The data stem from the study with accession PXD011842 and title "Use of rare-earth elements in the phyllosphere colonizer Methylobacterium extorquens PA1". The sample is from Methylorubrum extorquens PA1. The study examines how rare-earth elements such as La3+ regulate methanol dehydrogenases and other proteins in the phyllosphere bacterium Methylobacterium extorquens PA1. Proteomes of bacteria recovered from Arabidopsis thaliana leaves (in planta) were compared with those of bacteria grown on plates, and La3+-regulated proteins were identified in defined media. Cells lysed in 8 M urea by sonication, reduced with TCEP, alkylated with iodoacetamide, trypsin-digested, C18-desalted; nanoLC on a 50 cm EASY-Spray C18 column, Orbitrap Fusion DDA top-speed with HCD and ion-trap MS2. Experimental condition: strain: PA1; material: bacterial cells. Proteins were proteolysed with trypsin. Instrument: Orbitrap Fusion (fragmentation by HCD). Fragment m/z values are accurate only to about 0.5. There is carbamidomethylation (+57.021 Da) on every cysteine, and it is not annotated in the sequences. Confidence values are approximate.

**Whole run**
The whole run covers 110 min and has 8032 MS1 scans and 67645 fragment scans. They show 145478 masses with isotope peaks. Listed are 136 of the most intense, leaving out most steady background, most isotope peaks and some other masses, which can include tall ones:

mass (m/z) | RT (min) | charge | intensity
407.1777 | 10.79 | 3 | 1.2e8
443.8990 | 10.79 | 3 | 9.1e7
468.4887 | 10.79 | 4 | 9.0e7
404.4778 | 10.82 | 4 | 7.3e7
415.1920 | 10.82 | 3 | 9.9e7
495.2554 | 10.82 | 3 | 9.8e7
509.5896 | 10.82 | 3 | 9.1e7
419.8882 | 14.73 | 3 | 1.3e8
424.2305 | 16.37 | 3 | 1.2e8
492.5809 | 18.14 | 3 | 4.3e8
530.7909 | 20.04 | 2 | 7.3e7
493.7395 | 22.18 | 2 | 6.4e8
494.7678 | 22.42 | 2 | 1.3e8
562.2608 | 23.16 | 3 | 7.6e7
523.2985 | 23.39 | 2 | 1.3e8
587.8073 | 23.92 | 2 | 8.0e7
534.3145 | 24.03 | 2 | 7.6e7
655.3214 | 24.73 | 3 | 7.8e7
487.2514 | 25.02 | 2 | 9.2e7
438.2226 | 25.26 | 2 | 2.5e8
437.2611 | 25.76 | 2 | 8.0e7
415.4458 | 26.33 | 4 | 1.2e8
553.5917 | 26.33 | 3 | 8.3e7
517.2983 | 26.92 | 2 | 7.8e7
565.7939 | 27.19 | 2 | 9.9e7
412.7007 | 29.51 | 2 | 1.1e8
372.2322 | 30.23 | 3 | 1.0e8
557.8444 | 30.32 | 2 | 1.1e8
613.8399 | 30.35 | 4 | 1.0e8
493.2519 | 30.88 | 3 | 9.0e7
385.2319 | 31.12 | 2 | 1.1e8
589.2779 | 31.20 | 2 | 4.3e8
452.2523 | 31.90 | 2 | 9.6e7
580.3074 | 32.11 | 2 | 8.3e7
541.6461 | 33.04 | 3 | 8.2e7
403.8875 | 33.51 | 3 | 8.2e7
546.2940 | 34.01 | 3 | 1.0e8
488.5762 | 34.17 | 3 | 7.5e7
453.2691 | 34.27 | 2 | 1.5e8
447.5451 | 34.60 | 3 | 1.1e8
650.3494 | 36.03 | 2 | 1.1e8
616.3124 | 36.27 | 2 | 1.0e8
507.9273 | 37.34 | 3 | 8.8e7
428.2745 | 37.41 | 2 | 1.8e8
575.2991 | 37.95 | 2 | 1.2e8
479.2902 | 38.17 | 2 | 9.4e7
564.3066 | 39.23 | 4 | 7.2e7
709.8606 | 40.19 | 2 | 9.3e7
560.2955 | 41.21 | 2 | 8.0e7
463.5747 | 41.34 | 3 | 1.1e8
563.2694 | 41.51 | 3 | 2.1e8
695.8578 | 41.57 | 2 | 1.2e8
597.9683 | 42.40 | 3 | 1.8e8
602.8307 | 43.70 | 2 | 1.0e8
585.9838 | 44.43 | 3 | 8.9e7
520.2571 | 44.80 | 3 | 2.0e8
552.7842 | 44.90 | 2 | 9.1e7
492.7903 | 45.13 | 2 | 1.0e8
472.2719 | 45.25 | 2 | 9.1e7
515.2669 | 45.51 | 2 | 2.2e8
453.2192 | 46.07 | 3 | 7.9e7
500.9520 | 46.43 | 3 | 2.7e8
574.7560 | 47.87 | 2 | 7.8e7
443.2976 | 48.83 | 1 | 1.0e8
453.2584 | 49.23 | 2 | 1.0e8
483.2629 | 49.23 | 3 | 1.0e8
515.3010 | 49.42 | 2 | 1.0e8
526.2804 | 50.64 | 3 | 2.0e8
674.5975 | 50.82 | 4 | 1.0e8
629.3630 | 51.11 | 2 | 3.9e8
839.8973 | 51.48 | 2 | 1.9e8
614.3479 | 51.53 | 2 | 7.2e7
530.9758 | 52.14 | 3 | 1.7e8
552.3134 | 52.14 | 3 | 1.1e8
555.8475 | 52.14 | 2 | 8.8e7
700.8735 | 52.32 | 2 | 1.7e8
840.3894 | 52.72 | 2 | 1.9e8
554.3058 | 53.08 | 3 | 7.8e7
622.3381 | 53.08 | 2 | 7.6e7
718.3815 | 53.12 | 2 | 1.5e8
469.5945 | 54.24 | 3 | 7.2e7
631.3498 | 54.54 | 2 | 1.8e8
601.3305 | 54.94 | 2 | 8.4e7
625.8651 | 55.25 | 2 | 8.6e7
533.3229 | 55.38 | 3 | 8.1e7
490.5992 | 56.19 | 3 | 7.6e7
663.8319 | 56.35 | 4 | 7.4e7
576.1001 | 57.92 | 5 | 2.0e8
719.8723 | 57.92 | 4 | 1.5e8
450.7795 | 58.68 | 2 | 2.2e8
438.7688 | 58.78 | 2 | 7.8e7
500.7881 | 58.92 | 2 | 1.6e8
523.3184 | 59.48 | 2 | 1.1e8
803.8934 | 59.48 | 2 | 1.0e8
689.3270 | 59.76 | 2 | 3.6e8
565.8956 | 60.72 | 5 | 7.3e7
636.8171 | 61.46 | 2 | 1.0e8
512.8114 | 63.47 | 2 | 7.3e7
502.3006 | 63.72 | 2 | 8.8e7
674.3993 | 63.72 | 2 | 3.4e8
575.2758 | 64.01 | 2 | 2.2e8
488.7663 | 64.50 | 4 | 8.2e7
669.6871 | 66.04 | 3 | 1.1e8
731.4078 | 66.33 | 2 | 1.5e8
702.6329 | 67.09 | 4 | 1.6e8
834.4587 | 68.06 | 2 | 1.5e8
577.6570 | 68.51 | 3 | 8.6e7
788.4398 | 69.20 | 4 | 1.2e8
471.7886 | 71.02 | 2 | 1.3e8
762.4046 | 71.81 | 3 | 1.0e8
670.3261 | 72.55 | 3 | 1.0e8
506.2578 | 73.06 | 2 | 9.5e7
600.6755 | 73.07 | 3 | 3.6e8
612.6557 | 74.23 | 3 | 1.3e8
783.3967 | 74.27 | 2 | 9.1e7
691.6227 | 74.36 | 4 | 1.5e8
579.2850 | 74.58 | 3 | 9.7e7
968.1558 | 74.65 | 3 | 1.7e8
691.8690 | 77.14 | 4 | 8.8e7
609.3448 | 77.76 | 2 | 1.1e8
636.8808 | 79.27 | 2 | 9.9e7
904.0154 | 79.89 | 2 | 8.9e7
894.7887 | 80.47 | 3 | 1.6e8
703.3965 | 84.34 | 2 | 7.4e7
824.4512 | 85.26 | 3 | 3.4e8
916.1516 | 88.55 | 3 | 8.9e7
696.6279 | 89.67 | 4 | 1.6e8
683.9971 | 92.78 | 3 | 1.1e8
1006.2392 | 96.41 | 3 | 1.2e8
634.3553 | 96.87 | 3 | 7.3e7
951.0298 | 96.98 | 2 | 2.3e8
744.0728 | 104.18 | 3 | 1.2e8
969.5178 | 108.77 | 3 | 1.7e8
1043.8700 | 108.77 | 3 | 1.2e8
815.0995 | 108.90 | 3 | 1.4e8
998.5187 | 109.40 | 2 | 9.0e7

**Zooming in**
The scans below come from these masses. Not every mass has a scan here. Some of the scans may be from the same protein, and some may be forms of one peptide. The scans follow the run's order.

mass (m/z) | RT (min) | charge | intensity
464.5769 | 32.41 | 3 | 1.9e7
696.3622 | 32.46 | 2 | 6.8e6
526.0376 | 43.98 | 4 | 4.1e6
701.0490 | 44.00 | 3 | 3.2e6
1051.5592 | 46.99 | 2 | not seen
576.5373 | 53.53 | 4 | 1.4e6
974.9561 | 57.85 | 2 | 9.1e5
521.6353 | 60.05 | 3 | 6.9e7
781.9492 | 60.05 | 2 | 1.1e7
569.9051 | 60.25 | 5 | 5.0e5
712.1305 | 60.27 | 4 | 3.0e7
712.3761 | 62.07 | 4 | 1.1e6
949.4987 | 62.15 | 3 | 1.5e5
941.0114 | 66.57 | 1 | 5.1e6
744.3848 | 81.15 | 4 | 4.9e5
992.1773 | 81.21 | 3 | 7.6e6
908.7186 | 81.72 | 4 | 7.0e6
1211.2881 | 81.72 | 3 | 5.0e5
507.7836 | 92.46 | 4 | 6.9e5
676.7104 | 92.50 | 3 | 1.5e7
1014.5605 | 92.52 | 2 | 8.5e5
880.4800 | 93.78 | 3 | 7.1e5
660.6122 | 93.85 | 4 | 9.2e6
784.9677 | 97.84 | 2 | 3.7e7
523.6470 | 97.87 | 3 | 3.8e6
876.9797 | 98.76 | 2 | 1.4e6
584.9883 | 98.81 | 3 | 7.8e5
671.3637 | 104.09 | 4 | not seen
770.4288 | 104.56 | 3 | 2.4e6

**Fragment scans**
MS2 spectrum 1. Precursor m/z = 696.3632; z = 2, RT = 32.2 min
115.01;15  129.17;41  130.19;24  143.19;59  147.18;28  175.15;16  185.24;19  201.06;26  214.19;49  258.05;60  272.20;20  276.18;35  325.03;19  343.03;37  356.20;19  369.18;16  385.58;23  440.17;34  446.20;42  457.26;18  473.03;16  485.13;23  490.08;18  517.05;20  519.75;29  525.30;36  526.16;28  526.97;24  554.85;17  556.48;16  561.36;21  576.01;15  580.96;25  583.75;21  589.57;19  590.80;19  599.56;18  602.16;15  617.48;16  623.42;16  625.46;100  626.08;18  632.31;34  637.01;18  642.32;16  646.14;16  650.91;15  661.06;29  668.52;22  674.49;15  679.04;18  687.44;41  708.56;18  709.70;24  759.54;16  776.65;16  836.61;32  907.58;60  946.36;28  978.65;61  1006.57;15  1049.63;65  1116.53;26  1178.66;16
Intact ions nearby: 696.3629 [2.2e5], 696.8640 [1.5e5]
Hits:
1. AAAEAAAKFDGIEK: 99%
Protein: Electron transfer flavoprotein subunit alpha (Mchl_1823, B7KV15, Methylorubrum extorquens)
What each peak is: {"147.18": "y1", "276.18": "y2", "446.20": "y4", "561.36": "y5", "708.56": "y6", "836.61": "y7", "907.58": "y8", "978.65": "y9", "490.08": "y9 2+", "1049.63": "y10", "525.30": "y10 2+", "1178.66": "y11", "625.46": "y12 2+", "661.06": "y13 2+", "143.19": "b2", "214.19": "b3", "485.13": "b6", "556.48": "b7", "946.36": "b10", "1116.53": "b12", "129.17": "y1-H2O", "115.01": "a2", "457.26": "a6", "343.03": "b4 or b8 2+", "687.44": "precursor-H2O 2+"}

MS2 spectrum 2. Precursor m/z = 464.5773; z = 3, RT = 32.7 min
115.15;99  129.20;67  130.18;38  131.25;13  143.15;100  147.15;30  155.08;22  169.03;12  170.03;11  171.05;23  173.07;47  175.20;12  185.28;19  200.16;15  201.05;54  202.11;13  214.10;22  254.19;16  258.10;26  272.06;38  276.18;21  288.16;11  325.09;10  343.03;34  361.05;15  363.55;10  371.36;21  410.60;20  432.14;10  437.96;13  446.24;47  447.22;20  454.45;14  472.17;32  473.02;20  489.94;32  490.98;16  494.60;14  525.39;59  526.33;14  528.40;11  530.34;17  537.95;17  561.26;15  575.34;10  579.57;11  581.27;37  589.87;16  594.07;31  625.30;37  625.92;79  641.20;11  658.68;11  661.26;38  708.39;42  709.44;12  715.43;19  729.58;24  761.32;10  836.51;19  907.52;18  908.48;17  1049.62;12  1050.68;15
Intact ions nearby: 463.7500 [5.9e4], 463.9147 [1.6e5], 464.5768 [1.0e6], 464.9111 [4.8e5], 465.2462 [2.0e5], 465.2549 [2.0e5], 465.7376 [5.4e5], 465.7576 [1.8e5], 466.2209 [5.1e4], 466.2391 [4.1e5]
Same neutral mass as scan 1, in a different charge state and at about the same time. The peaks in common include scan 1's y6, y7, y8, y9 2+, y10, y10 2+, y12 2+ and y13 2+.
Hits:
1. AAAEAAAKFDGIEK: 99%
Protein: Electron transfer flavoprotein subunit alpha (Mchl_1823, B7KV15, Methylorubrum extorquens)
What each peak is: {"147.15": "y1", "276.18": "y2", "446.24": "y4", "561.26": "y5", "708.39": "y6", "836.51": "y7", "907.52": "y8", "454.45": "y8 2+", "489.94": "y9 2+", "1049.62": "y10", "525.39": "y10 2+", "589.87": "y11 2+", "625.30": "y12 2+", "661.26": "y13 2+", "143.15": "b2", "214.10": "b3", "343.03": "b8 2+", "129.20": "y1-H2O", "325.09": "b4-H2O", "115.15": "a2", "447.22": "y4 isotope", "709.44": "y6 isotope"}

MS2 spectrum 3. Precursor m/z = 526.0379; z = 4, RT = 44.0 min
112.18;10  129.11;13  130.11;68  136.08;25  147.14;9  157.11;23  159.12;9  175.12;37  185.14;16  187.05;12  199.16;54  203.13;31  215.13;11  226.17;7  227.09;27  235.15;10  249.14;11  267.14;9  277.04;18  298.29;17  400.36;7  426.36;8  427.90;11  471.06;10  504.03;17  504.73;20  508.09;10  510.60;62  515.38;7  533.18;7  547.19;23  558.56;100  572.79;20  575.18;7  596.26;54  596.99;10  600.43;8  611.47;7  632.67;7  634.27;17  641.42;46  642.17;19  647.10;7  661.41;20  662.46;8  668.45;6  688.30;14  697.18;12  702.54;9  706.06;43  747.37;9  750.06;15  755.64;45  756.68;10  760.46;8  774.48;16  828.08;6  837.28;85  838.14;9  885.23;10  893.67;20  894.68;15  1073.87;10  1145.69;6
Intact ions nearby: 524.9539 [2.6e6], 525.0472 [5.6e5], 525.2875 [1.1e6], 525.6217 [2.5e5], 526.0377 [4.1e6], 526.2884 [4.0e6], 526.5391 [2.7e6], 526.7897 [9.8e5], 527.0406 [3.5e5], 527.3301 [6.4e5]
Hits:
1. TTLLYVEHANGQIKDGTLK: 99%
Protein: Electron transfer flavoprotein subunit alpha (Mchl_1823, B7KV15, Methylorubrum extorquens)
What each peak is: {"147.14": "y1", "533.18": "y5", "267.14": "y5 2+", "661.41": "y6", "774.48": "y7", "572.79": "y11 2+", "641.42": "y12 2+", "706.06": "y13 2+", "755.64": "y14 2+", "504.03": "y14 3+", "837.28": "y15 2+", "558.56": "y15 3+", "893.67": "y16 2+", "596.26": "y16 3+", "203.13": "b2", "600.43": "b11 2+", "129.11": "y1-H2O", "400.36": "y4-H2O", "828.08": "y15-H2O 2+", "185.14": "b2-H2O", "298.29": "b3-H2O", "175.12": "a2", "136.08": "imm Y", "662.46": "y6 isotope"}

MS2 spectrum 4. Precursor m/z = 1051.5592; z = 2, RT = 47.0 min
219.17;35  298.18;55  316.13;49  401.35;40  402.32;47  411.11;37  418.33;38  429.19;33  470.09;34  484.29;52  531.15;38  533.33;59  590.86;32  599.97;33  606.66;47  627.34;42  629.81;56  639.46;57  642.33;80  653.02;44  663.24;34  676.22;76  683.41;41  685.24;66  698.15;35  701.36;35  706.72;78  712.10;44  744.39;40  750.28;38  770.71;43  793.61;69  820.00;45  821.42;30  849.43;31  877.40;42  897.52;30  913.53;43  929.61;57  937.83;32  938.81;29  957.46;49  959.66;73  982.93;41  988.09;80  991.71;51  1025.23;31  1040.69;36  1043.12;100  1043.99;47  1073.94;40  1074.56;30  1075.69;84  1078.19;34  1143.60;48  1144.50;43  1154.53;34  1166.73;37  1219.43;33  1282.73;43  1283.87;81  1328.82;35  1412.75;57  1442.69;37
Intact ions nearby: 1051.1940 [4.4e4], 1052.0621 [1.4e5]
Hits:
1. TTLLYVEHAN(+0.98)GQIKDGTLK: 98%
Protein: Electron transfer flavoprotein subunit alpha (Mchl_1823, B7KV15, Methylorubrum extorquens)
What each peak is: {"418.33": "y4", "533.33": "y5", "959.66": "y9", "1074.56": "y10", "1282.73": "y12", "316.13": "b3", "429.19": "b4", "957.46": "b8", "1143.60": "b10", "298.18": "b3-H2O", "1144.50": "b10 isotope"}

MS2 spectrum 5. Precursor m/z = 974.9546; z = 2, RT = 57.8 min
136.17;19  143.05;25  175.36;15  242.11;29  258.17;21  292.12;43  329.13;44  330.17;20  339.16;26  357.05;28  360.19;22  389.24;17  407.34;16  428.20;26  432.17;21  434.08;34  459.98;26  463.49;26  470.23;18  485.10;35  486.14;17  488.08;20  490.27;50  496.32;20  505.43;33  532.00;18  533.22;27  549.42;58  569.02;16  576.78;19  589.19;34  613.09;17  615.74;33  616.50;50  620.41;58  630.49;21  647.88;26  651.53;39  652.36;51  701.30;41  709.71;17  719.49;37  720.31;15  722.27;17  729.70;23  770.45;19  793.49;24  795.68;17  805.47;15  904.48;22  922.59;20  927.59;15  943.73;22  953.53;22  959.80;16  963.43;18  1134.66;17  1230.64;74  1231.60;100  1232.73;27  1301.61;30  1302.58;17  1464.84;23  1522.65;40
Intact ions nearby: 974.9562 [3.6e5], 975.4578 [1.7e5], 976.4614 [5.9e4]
Hits:
1. AAVDAGYAPNDWQ(+0.98)VGQTGK: 85%
2. AAVDAGYAPN(+0.98)DWQVGQTGK: 15%
The doubt is over which residue is modified.
Protein: Electron transfer flavoprotein subunit alpha (Mchl_1823, B7KV15, Methylorubrum extorquens)
What each peak is, taking the likeliest candidate: {"490.27": "y5", "589.19": "y6", "904.48": "y8", "1230.64": "y11", "615.74": "y11 2+", "1301.61": "y12", "651.53": "y12 2+", "1464.84": "y13", "143.05": "b2", "242.11": "b3", "357.05": "b4", "428.20": "b5", "485.10": "b6", "719.49": "b8", "1231.60": "b12", "339.16": "b4-H2O", "701.30": "b8-H2O", "329.13": "a4", "136.17": "imm Y", "720.31": "b8 isotope", "1232.73": "b12 isotope", "1302.58": "y12 isotope"}

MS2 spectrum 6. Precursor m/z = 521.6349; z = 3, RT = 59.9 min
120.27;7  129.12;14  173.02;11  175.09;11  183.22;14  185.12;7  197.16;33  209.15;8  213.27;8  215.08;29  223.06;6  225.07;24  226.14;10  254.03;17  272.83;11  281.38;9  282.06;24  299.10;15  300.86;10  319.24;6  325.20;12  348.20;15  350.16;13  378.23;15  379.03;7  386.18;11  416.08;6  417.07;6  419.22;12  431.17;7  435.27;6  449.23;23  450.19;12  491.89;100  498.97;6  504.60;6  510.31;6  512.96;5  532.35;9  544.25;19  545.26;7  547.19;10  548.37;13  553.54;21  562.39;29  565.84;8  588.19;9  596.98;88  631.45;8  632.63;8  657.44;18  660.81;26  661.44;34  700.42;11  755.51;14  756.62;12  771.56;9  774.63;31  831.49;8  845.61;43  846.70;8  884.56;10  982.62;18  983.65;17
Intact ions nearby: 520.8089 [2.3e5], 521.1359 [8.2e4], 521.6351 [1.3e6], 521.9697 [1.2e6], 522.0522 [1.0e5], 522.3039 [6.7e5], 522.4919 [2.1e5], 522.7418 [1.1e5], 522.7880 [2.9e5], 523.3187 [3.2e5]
Hits:
1. ELGAPIHALVLGTGSK: 98%
Protein: Electron transfer flavoprotein subunit alpha (Mchl_1823, B7KV15, Methylorubrum extorquens)
What each peak is: {"449.23": "y5", "562.39": "y6", "661.44": "y7", "774.63": "y8", "845.61": "y9", "982.62": "y10", "491.89": "y10 2+", "548.37": "y11 2+", "596.98": "y12 2+", "660.81": "y14 2+", "129.12": "y1-H2O", "884.56": "b9-H2O", "846.70": "y9 isotope"}

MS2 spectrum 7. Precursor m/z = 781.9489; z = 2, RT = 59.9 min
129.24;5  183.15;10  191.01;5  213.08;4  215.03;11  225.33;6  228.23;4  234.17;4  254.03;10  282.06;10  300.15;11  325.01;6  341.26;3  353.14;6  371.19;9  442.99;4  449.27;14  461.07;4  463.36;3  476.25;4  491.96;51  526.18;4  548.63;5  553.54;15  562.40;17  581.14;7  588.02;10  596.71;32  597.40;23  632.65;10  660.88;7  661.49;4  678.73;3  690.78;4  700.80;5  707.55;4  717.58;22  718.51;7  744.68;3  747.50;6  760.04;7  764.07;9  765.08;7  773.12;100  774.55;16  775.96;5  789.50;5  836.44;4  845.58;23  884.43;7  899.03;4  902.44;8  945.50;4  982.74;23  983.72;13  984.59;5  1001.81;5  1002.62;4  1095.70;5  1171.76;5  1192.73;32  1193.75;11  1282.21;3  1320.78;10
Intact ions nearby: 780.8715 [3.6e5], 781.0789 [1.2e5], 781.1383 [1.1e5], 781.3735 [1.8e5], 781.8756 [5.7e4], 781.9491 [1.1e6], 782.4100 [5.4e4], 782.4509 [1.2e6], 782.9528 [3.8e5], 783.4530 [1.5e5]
Same neutral mass as scan 6, in a different charge state and at about the same time. Shared peaks include that scan's y6, y7, y8, y9, y10, y10 2+, y12 2+ and y14 2+.
Hits:
1. ELGAPIHALVLGTGSK: 99%
Protein: Electron transfer flavoprotein subunit alpha (Mchl_1823, B7KV15, Methylorubrum extorquens)
What each peak is: {"234.17": "y2", "449.27": "y5", "562.40": "y6", "661.49": "y7", "774.55": "y8", "845.58": "y9", "982.74": "y10", "491.96": "y10 2+", "1095.70": "y11", "1192.73": "y12", "596.71": "y12 2+", "632.65": "y13 2+", "1320.78": "y14", "660.88": "y14 2+", "717.58": "y15 2+", "300.15": "b3", "371.19": "b4", "789.50": "b8", "902.44": "b9", "1171.76": "b12", "588.02": "y12-H2O 2+", "282.06": "b3-H2O", "353.14": "b4-H2O", "884.43": "b9-H2O", "215.03": "a2", "773.12": "precursor-H2O 2+", "983.72": "y10 isotope", "1193.75": "y12 isotope"}

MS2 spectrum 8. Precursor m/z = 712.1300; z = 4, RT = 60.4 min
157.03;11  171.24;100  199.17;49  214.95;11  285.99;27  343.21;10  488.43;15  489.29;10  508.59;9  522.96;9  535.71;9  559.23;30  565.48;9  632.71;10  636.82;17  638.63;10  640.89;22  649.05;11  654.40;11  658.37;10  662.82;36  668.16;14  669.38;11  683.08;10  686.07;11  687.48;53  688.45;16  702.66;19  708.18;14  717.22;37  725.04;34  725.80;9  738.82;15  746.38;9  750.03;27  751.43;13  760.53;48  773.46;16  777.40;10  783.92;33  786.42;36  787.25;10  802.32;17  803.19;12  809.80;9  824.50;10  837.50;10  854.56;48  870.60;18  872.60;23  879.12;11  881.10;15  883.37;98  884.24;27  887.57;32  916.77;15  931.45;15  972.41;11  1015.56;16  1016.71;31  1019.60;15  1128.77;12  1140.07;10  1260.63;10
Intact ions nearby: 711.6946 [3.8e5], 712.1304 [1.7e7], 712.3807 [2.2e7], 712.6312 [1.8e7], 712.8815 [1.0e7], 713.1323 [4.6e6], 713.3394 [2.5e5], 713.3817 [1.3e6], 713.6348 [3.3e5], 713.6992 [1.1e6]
Hits:
1. VVSPDTFERPIYAGNAIQTVQAGAGKR: 99%
Protein: Electron transfer flavoprotein subunit alpha (Mchl_1823, B7KV15, Methylorubrum extorquens)
What each peak is: {"488.43": "y5", "559.23": "y6", "687.48": "y7", "786.42": "y8", "887.57": "y9", "1015.56": "y10", "1128.77": "y11", "686.07": "y14 2+", "750.03": "y21 3+", "854.56": "y24 3+", "883.37": "y25 3+", "199.17": "b2", "746.38": "b7", "738.82": "b13 2+", "157.03": "y1-H2O", "343.21": "y3-NH3", "171.24": "a2", "688.45": "y7 isotope", "787.25": "y8 isotope"}

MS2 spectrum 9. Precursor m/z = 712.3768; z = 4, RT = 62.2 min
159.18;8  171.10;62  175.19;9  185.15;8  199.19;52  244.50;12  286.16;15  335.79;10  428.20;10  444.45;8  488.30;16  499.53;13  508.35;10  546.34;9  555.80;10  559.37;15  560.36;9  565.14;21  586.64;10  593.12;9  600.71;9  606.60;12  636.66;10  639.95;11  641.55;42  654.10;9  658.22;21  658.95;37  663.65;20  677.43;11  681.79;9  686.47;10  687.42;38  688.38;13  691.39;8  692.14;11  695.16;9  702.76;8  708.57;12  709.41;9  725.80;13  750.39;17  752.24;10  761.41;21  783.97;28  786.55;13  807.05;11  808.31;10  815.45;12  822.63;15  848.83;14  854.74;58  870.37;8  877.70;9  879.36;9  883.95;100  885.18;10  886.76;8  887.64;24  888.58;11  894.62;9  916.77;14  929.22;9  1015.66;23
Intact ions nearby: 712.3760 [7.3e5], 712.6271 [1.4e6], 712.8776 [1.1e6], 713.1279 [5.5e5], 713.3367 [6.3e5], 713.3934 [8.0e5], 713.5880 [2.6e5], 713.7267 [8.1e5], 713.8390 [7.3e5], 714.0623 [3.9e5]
Relative to scan 8, this peptide measures about 0.99 Da heavier. Shared peaks include that scan's y5, y6, y7, y8, y9, y10, y14 2+ and y24 3+.
Hits:
1. VVSPDTFERPIYAGN(+0.98)AIQTVQAGAGKR: 85%
2. something else: 15%
Protein: Electron transfer flavoprotein subunit alpha (Mchl_1823, B7KV15, Methylorubrum extorquens)
What each peak is: {"175.19": "y1", "488.30": "y5", "559.37": "y6", "687.42": "y7", "786.55": "y8", "887.64": "y9", "444.45": "y9 2+", "1015.66": "y10", "508.35": "y10 2+", "686.47": "y14 2+", "854.74": "y24 3+", "883.95": "y25 3+", "199.19": "b2", "870.37": "y9-NH3", "171.10": "a2", "658.22": "y13 2+ or y19 3+", "916.77": "b17 2+ or y26 3+", "688.38": "y7 isotope", "888.58": "y9 isotope"}

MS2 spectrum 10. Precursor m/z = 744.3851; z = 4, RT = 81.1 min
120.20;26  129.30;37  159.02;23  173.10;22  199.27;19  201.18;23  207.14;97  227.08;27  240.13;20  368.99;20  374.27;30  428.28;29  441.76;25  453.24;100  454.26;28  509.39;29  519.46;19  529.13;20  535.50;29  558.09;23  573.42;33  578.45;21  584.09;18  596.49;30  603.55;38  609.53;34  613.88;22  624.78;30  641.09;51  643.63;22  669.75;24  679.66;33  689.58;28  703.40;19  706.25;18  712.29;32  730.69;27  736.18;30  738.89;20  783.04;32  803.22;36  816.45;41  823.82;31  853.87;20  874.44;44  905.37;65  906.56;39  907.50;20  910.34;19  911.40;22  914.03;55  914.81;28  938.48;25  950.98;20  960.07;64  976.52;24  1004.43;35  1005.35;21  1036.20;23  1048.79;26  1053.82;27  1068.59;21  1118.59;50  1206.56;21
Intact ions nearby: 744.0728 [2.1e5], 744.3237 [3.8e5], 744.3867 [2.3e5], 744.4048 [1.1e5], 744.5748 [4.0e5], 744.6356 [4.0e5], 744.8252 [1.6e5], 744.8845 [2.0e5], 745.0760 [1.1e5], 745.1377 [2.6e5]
Hits:
1. TAAFKPAEPGSASAAIEAVSAAAPDALGAAYK: 90%
Protein: Electron transfer flavoprotein subunit alpha (Mchl_1823, B7KV15, Methylorubrum extorquens)
What each peak is: {"509.39": "y5", "905.37": "y9", "453.24": "y9 2+", "976.52": "y10", "1118.59": "y12", "603.55": "y13 2+", "911.40": "y29 3+", "173.10": "b2", "519.46": "b5", "816.45": "b8", "679.66": "b15 2+", "736.18": "b16 2+", "120.20": "imm F", "906.56": "y9 isotope"}

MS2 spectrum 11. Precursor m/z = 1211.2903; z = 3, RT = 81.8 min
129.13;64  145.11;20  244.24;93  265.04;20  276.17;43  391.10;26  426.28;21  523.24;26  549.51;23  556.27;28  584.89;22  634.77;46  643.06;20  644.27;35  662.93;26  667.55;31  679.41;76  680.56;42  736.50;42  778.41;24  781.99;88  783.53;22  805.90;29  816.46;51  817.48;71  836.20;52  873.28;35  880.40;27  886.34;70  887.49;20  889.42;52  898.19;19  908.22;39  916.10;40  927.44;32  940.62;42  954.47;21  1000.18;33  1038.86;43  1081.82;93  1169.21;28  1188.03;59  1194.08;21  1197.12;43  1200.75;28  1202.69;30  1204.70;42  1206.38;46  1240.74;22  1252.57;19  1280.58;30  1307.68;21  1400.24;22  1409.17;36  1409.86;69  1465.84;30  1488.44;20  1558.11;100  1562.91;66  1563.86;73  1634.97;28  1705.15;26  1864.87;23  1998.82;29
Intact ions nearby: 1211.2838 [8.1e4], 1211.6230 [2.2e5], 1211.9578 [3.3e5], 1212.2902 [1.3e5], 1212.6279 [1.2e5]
Against scan 10, the neutral mass is about 657.34 Da heavier. The peaks in common include that scan's b8 and b15 2+. Shifted by that mass, divided by the ion's charge: scan 10's y9 to 1562.91 (y15 here), y9 2+ to 781.99 (y15 2+ here).
Hits:
1. TAAFKPAEPGSASAAIEAVSAAAPDALGAAYKSEEIAK: 90%
Protein: Electron transfer flavoprotein subunit alpha (Mchl_1823, B7KV15, Methylorubrum extorquens)
What each peak is: {"1465.84": "y14", "1562.91": "y15", "781.99": "y15 2+", "817.48": "y16 2+", "1705.15": "y17", "1081.82": "y22 2+", "1252.57": "y26 2+", "1409.17": "y30 2+", "244.24": "b3", "391.10": "b4", "816.46": "b8", "644.27": "b14 2+", "679.41": "b15 2+", "836.20": "b18 2+", "1000.18": "b22 2+", "129.13": "y1-H2O", "145.11": "a2", "1038.86": "y9 or y33 3+", "1563.86": "y15 isotope"}

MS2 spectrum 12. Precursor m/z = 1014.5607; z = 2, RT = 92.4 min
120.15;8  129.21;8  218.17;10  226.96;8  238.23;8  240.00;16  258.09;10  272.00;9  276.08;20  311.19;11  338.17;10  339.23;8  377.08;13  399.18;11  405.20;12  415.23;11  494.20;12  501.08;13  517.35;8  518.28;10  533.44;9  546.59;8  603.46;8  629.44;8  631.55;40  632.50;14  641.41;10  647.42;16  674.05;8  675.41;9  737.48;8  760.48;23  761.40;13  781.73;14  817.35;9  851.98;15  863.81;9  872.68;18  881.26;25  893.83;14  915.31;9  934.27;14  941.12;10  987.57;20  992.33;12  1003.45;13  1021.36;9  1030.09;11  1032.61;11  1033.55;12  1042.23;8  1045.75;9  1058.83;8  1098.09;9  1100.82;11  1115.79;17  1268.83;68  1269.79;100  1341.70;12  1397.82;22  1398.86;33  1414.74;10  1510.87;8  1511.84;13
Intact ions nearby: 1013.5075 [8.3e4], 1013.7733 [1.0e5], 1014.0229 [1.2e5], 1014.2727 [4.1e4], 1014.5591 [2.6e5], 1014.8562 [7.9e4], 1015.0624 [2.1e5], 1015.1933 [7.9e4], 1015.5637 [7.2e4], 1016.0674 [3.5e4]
Hits:
1. FKELIEPLADALGAAVGASR: 99%
Protein: Electron transfer flavoprotein subunit alpha (Mchl_1823, B7KV15, Methylorubrum extorquens)
What each peak is: {"872.68": "y10", "987.57": "y11", "1058.83": "y12", "1268.83": "y14", "1510.87": "y16", "941.12": "y19 2+", "276.08": "b2", "405.20": "b3", "518.28": "b4", "760.48": "b6", "258.09": "b2-H2O", "603.46": "a5", "631.55": "b5 or y7", "1397.82": "y15 or b13", "761.40": "b6 isotope"}

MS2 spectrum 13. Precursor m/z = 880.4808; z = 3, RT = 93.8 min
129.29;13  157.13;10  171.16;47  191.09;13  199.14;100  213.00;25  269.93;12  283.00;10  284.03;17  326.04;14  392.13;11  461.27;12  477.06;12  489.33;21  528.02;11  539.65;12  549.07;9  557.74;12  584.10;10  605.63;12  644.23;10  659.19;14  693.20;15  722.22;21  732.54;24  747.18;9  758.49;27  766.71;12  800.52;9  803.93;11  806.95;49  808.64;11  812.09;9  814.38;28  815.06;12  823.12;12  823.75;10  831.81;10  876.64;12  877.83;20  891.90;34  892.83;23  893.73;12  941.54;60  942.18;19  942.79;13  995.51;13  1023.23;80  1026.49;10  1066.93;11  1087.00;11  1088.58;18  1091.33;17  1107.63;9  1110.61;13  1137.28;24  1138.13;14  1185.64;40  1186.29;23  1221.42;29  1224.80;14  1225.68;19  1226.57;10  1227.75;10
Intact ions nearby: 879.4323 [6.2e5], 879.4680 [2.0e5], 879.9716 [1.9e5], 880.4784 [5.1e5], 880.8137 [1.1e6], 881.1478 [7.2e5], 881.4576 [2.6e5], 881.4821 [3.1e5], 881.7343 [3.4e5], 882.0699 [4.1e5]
Hits:
1. VVAPDLYVAVGISGAIQHLAGMKDSK: 90%
Protein: Electron transfer flavoprotein subunit alpha (Mchl_1823, B7KV15, Methylorubrum extorquens)
What each peak is: {"722.22": "y14 2+", "806.95": "y16 2+", "891.90": "y18 2+", "941.54": "y19 2+", "1023.23": "y20 2+", "1185.64": "y23 2+", "1221.42": "y24 2+", "199.14": "b2", "758.49": "b7", "171.16": "a2", "1137.28": "y22 2+ or b23-H2O 2+"}

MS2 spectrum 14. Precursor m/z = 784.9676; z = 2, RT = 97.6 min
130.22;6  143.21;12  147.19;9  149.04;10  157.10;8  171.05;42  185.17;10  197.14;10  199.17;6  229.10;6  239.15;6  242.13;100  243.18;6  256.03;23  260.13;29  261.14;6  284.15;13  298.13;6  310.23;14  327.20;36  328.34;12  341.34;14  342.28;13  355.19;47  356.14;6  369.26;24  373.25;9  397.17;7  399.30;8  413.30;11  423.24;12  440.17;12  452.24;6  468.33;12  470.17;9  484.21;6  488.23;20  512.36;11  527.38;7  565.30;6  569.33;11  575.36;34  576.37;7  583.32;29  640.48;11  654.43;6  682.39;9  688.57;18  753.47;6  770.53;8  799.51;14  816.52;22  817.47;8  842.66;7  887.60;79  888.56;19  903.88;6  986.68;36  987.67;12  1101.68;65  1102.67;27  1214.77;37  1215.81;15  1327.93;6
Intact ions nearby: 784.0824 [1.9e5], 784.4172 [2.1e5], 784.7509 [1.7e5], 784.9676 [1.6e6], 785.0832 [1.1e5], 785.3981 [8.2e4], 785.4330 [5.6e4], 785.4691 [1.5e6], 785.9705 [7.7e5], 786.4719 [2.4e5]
Hits:
1. VAALLDVAQISDIIK: 99%
Protein: Electron transfer flavoprotein subunit alpha (Mchl_1823, B7KV15, Methylorubrum extorquens)
What each peak is: {"147.19": "y1", "260.13": "y2", "373.25": "y3", "488.23": "y4", "575.36": "y5", "688.57": "y6", "816.52": "y7", "887.60": "y8", "986.68": "y9", "1101.68": "y10", "1214.77": "y11", "1327.93": "y12", "171.05": "b2", "242.13": "b3", "355.19": "b4", "468.33": "b5", "583.32": "b6", "682.39": "b7", "753.47": "b8", "130.22": "y1-NH3", "799.51": "y7-NH3", "565.30": "b6-H2O", "143.21": "a2", "327.20": "a4", "654.43": "a7", "356.14": "b4 isotope", "576.37": "y5 isotope", "817.47": "y7 isotope", "888.56": "y8 isotope", "987.67": "y9 isotope", "1102.67": "y10 isotope", "1215.81": "y11 isotope"}

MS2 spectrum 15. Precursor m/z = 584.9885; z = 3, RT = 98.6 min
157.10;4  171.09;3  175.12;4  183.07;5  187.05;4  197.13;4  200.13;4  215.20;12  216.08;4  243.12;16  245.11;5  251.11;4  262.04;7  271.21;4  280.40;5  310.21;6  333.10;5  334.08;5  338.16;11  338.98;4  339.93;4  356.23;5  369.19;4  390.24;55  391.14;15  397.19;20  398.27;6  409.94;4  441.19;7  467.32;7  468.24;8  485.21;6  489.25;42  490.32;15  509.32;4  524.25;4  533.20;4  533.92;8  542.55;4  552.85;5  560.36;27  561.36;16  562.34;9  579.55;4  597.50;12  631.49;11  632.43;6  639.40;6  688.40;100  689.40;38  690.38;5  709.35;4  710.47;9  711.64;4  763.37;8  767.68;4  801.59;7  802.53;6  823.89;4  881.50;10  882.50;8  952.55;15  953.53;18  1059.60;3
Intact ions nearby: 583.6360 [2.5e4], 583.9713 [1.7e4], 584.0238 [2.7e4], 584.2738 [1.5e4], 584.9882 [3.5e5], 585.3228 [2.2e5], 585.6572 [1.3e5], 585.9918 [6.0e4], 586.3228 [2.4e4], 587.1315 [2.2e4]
Hits:
1. ELIEPLADALGAAVGASR: 99%
Protein: Electron transfer flavoprotein subunit alpha (Mchl_1823, B7KV15, Methylorubrum extorquens)
What each peak is: {"175.12": "y1", "390.24": "y4", "489.25": "y5", "560.36": "y6", "631.49": "y7", "688.40": "y8", "801.59": "y9", "243.12": "b2", "356.23": "b3", "881.50": "b8", "952.55": "b9", "597.50": "b12 2+", "157.10": "y1-H2O", "338.16": "b3-H2O", "467.32": "b4-H2O", "552.85": "b11-H2O 2+", "215.20": "a2", "391.14": "y4 isotope", "490.32": "y5 isotope", "689.40": "y8 isotope"}

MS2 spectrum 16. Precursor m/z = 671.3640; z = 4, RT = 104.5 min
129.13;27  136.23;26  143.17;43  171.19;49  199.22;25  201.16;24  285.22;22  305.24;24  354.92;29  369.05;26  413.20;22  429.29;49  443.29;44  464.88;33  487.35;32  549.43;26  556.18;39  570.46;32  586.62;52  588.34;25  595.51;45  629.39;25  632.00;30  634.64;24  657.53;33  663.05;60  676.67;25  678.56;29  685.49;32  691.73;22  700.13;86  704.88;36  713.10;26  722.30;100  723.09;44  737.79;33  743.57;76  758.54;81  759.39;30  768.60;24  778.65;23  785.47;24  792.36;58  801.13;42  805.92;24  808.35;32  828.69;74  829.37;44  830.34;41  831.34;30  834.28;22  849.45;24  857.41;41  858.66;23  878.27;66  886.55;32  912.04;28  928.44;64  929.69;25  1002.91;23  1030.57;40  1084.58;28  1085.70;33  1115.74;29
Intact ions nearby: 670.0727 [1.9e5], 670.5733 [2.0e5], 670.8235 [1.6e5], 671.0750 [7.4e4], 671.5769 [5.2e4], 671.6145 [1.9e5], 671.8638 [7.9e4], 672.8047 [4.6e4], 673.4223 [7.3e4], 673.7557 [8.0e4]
Hits: no peptide assigned

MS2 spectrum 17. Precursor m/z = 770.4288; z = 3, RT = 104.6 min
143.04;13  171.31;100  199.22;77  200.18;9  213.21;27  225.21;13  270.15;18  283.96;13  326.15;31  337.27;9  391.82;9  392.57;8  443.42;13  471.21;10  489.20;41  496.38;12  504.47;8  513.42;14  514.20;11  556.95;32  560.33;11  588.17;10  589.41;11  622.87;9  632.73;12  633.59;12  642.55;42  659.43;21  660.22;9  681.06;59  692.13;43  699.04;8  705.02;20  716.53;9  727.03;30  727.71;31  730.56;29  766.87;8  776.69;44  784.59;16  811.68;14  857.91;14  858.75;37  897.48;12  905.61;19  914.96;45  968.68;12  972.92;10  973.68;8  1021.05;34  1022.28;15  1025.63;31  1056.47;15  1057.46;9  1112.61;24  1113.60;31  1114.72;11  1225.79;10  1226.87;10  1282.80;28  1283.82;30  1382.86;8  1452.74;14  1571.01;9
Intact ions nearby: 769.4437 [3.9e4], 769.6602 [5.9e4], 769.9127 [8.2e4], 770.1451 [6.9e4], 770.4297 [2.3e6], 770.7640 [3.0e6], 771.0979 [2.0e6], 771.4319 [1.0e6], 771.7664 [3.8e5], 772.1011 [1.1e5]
Compared with scan 13, the neutral mass is about 330.16 Da lighter. The peaks in common include scan 13's b2. Moved by the same mass, divided by the ion's charge: scan 13's y14 2+ to 556.95 (y11 2+ here), y18 2+ to 727.03 (y15 2+ here), y19 2+ to 776.69 (y16 2+ here), y20 2+ to 857.91 (y17 2+ here), y23 2+ to 1021.05 (y20 2+ here).
Hits:
1. VVAPDLYVAVGISGAIQHLAGMK: 99%
Protein: Electron transfer flavoprotein subunit alpha (Mchl_1823, B7KV15, Methylorubrum extorquens)
What each peak is: {"784.59": "y7", "897.48": "y8", "968.68": "y9", "1025.63": "y10", "513.42": "y10 2+", "1112.61": "y11", "556.95": "y11 2+", "1225.79": "y12", "1282.80": "y13", "1452.74": "y15", "727.03": "y15 2+", "776.69": "y16 2+", "857.91": "y17 2+", "914.96": "y18 2+", "1021.05": "y20 2+", "681.06": "y20 3+", "1056.47": "y21 2+", "199.22": "b2", "270.15": "b3", "905.61": "y18-H2O 2+", "171.31": "a2"}

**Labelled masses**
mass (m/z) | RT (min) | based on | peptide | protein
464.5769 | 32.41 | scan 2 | AAAEAAAKFDGIEK | Electron transfer flavoprotein subunit alpha (B7KV15)
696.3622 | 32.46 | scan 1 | AAAEAAAKFDGIEK | Electron transfer flavoprotein subunit alpha (B7KV15)
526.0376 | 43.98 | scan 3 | TTLLYVEHANGQIKDGTLK | Electron transfer flavoprotein subunit alpha (B7KV15)
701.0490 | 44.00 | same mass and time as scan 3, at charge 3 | TTLLYVEHANGQIKDGTLK | Electron transfer flavoprotein subunit alpha (B7KV15)
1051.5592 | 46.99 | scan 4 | TTLLYVEHAN(+0.98)GQIKDGTLK | Electron transfer flavoprotein subunit alpha (B7KV15)
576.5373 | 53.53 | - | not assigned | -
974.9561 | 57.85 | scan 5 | AAVDAGYAPNDWQ(+0.98)VGQTGK (site uncertain) | Electron transfer flavoprotein subunit alpha (B7KV15)
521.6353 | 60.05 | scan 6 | ELGAPIHALVLGTGSK | Electron transfer flavoprotein subunit alpha (B7KV15)
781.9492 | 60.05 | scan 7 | ELGAPIHALVLGTGSK | Electron transfer flavoprotein subunit alpha (B7KV15)
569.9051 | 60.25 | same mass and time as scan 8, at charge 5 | VVSPDTFERPIYAGNAIQTVQAGAGKR | Electron transfer flavoprotein subunit alpha (B7KV15)
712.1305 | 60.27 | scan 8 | VVSPDTFERPIYAGNAIQTVQAGAGKR | Electron transfer flavoprotein subunit alpha (B7KV15)
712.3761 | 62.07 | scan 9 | VVSPDTFERPIYAGN(+0.98)AIQTVQAGAGKR | Electron transfer flavoprotein subunit alpha (B7KV15)
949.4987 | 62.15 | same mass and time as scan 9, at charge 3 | VVSPDTFERPIYAGN(+0.98)AIQTVQAGAGKR | Electron transfer flavoprotein subunit alpha (B7KV15)
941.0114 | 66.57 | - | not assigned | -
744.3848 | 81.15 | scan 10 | TAAFKPAEPGSASAAIEAVSAAAPDALGAAYK | Electron transfer flavoprotein subunit alpha (B7KV15)
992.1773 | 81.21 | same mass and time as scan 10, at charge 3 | TAAFKPAEPGSASAAIEAVSAAAPDALGAAYK | Electron transfer flavoprotein subunit alpha (B7KV15)
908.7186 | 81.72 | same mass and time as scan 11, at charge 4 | TAAFKPAEPGSASAAIEAVSAAAPDALGAAYKSEEIAK | Electron transfer flavoprotein subunit alpha (B7KV15)
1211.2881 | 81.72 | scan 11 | TAAFKPAEPGSASAAIEAVSAAAPDALGAAYKSEEIAK | Electron transfer flavoprotein subunit alpha (B7KV15)
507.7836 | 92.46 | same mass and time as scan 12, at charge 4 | FKELIEPLADALGAAVGASR | Electron transfer flavoprotein subunit alpha (B7KV15)
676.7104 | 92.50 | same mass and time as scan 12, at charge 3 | FKELIEPLADALGAAVGASR | Electron transfer flavoprotein subunit alpha (B7KV15)
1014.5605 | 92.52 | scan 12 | FKELIEPLADALGAAVGASR | Electron transfer flavoprotein subunit alpha (B7KV15)
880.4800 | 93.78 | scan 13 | VVAPDLYVAVGISGAIQHLAGMKDSK | Electron transfer flavoprotein subunit alpha (B7KV15)
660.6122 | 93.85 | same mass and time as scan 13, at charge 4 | VVAPDLYVAVGISGAIQHLAGMKDSK | Electron transfer flavoprotein subunit alpha (B7KV15)
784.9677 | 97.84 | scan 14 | VAALLDVAQISDIIK | Electron transfer flavoprotein subunit alpha (B7KV15)
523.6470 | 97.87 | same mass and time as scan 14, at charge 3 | VAALLDVAQISDIIK | Electron transfer flavoprotein subunit alpha (B7KV15)
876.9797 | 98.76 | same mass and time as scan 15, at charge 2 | ELIEPLADALGAAVGASR | Electron transfer flavoprotein subunit alpha (B7KV15)
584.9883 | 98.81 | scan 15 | ELIEPLADALGAAVGASR | Electron transfer flavoprotein subunit alpha (B7KV15)
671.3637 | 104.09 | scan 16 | not assigned | -
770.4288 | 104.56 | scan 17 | VVAPDLYVAVGISGAIQHLAGMK | Electron transfer flavoprotein subunit alpha (B7KV15)

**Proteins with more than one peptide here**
- Scans 1, 2, 3, 4, 5, 6, 7, 8, 9, 10, 11, 12, 13, 14, 15 and 17: 12 peptides of Electron transfer flavoprotein subunit alpha (Mchl_1823, B7KV15, Methylorubrum extorquens). These scans cover residues 2-20, 27-56, 102-143, 149-186 and 211-275 of its 317 residues.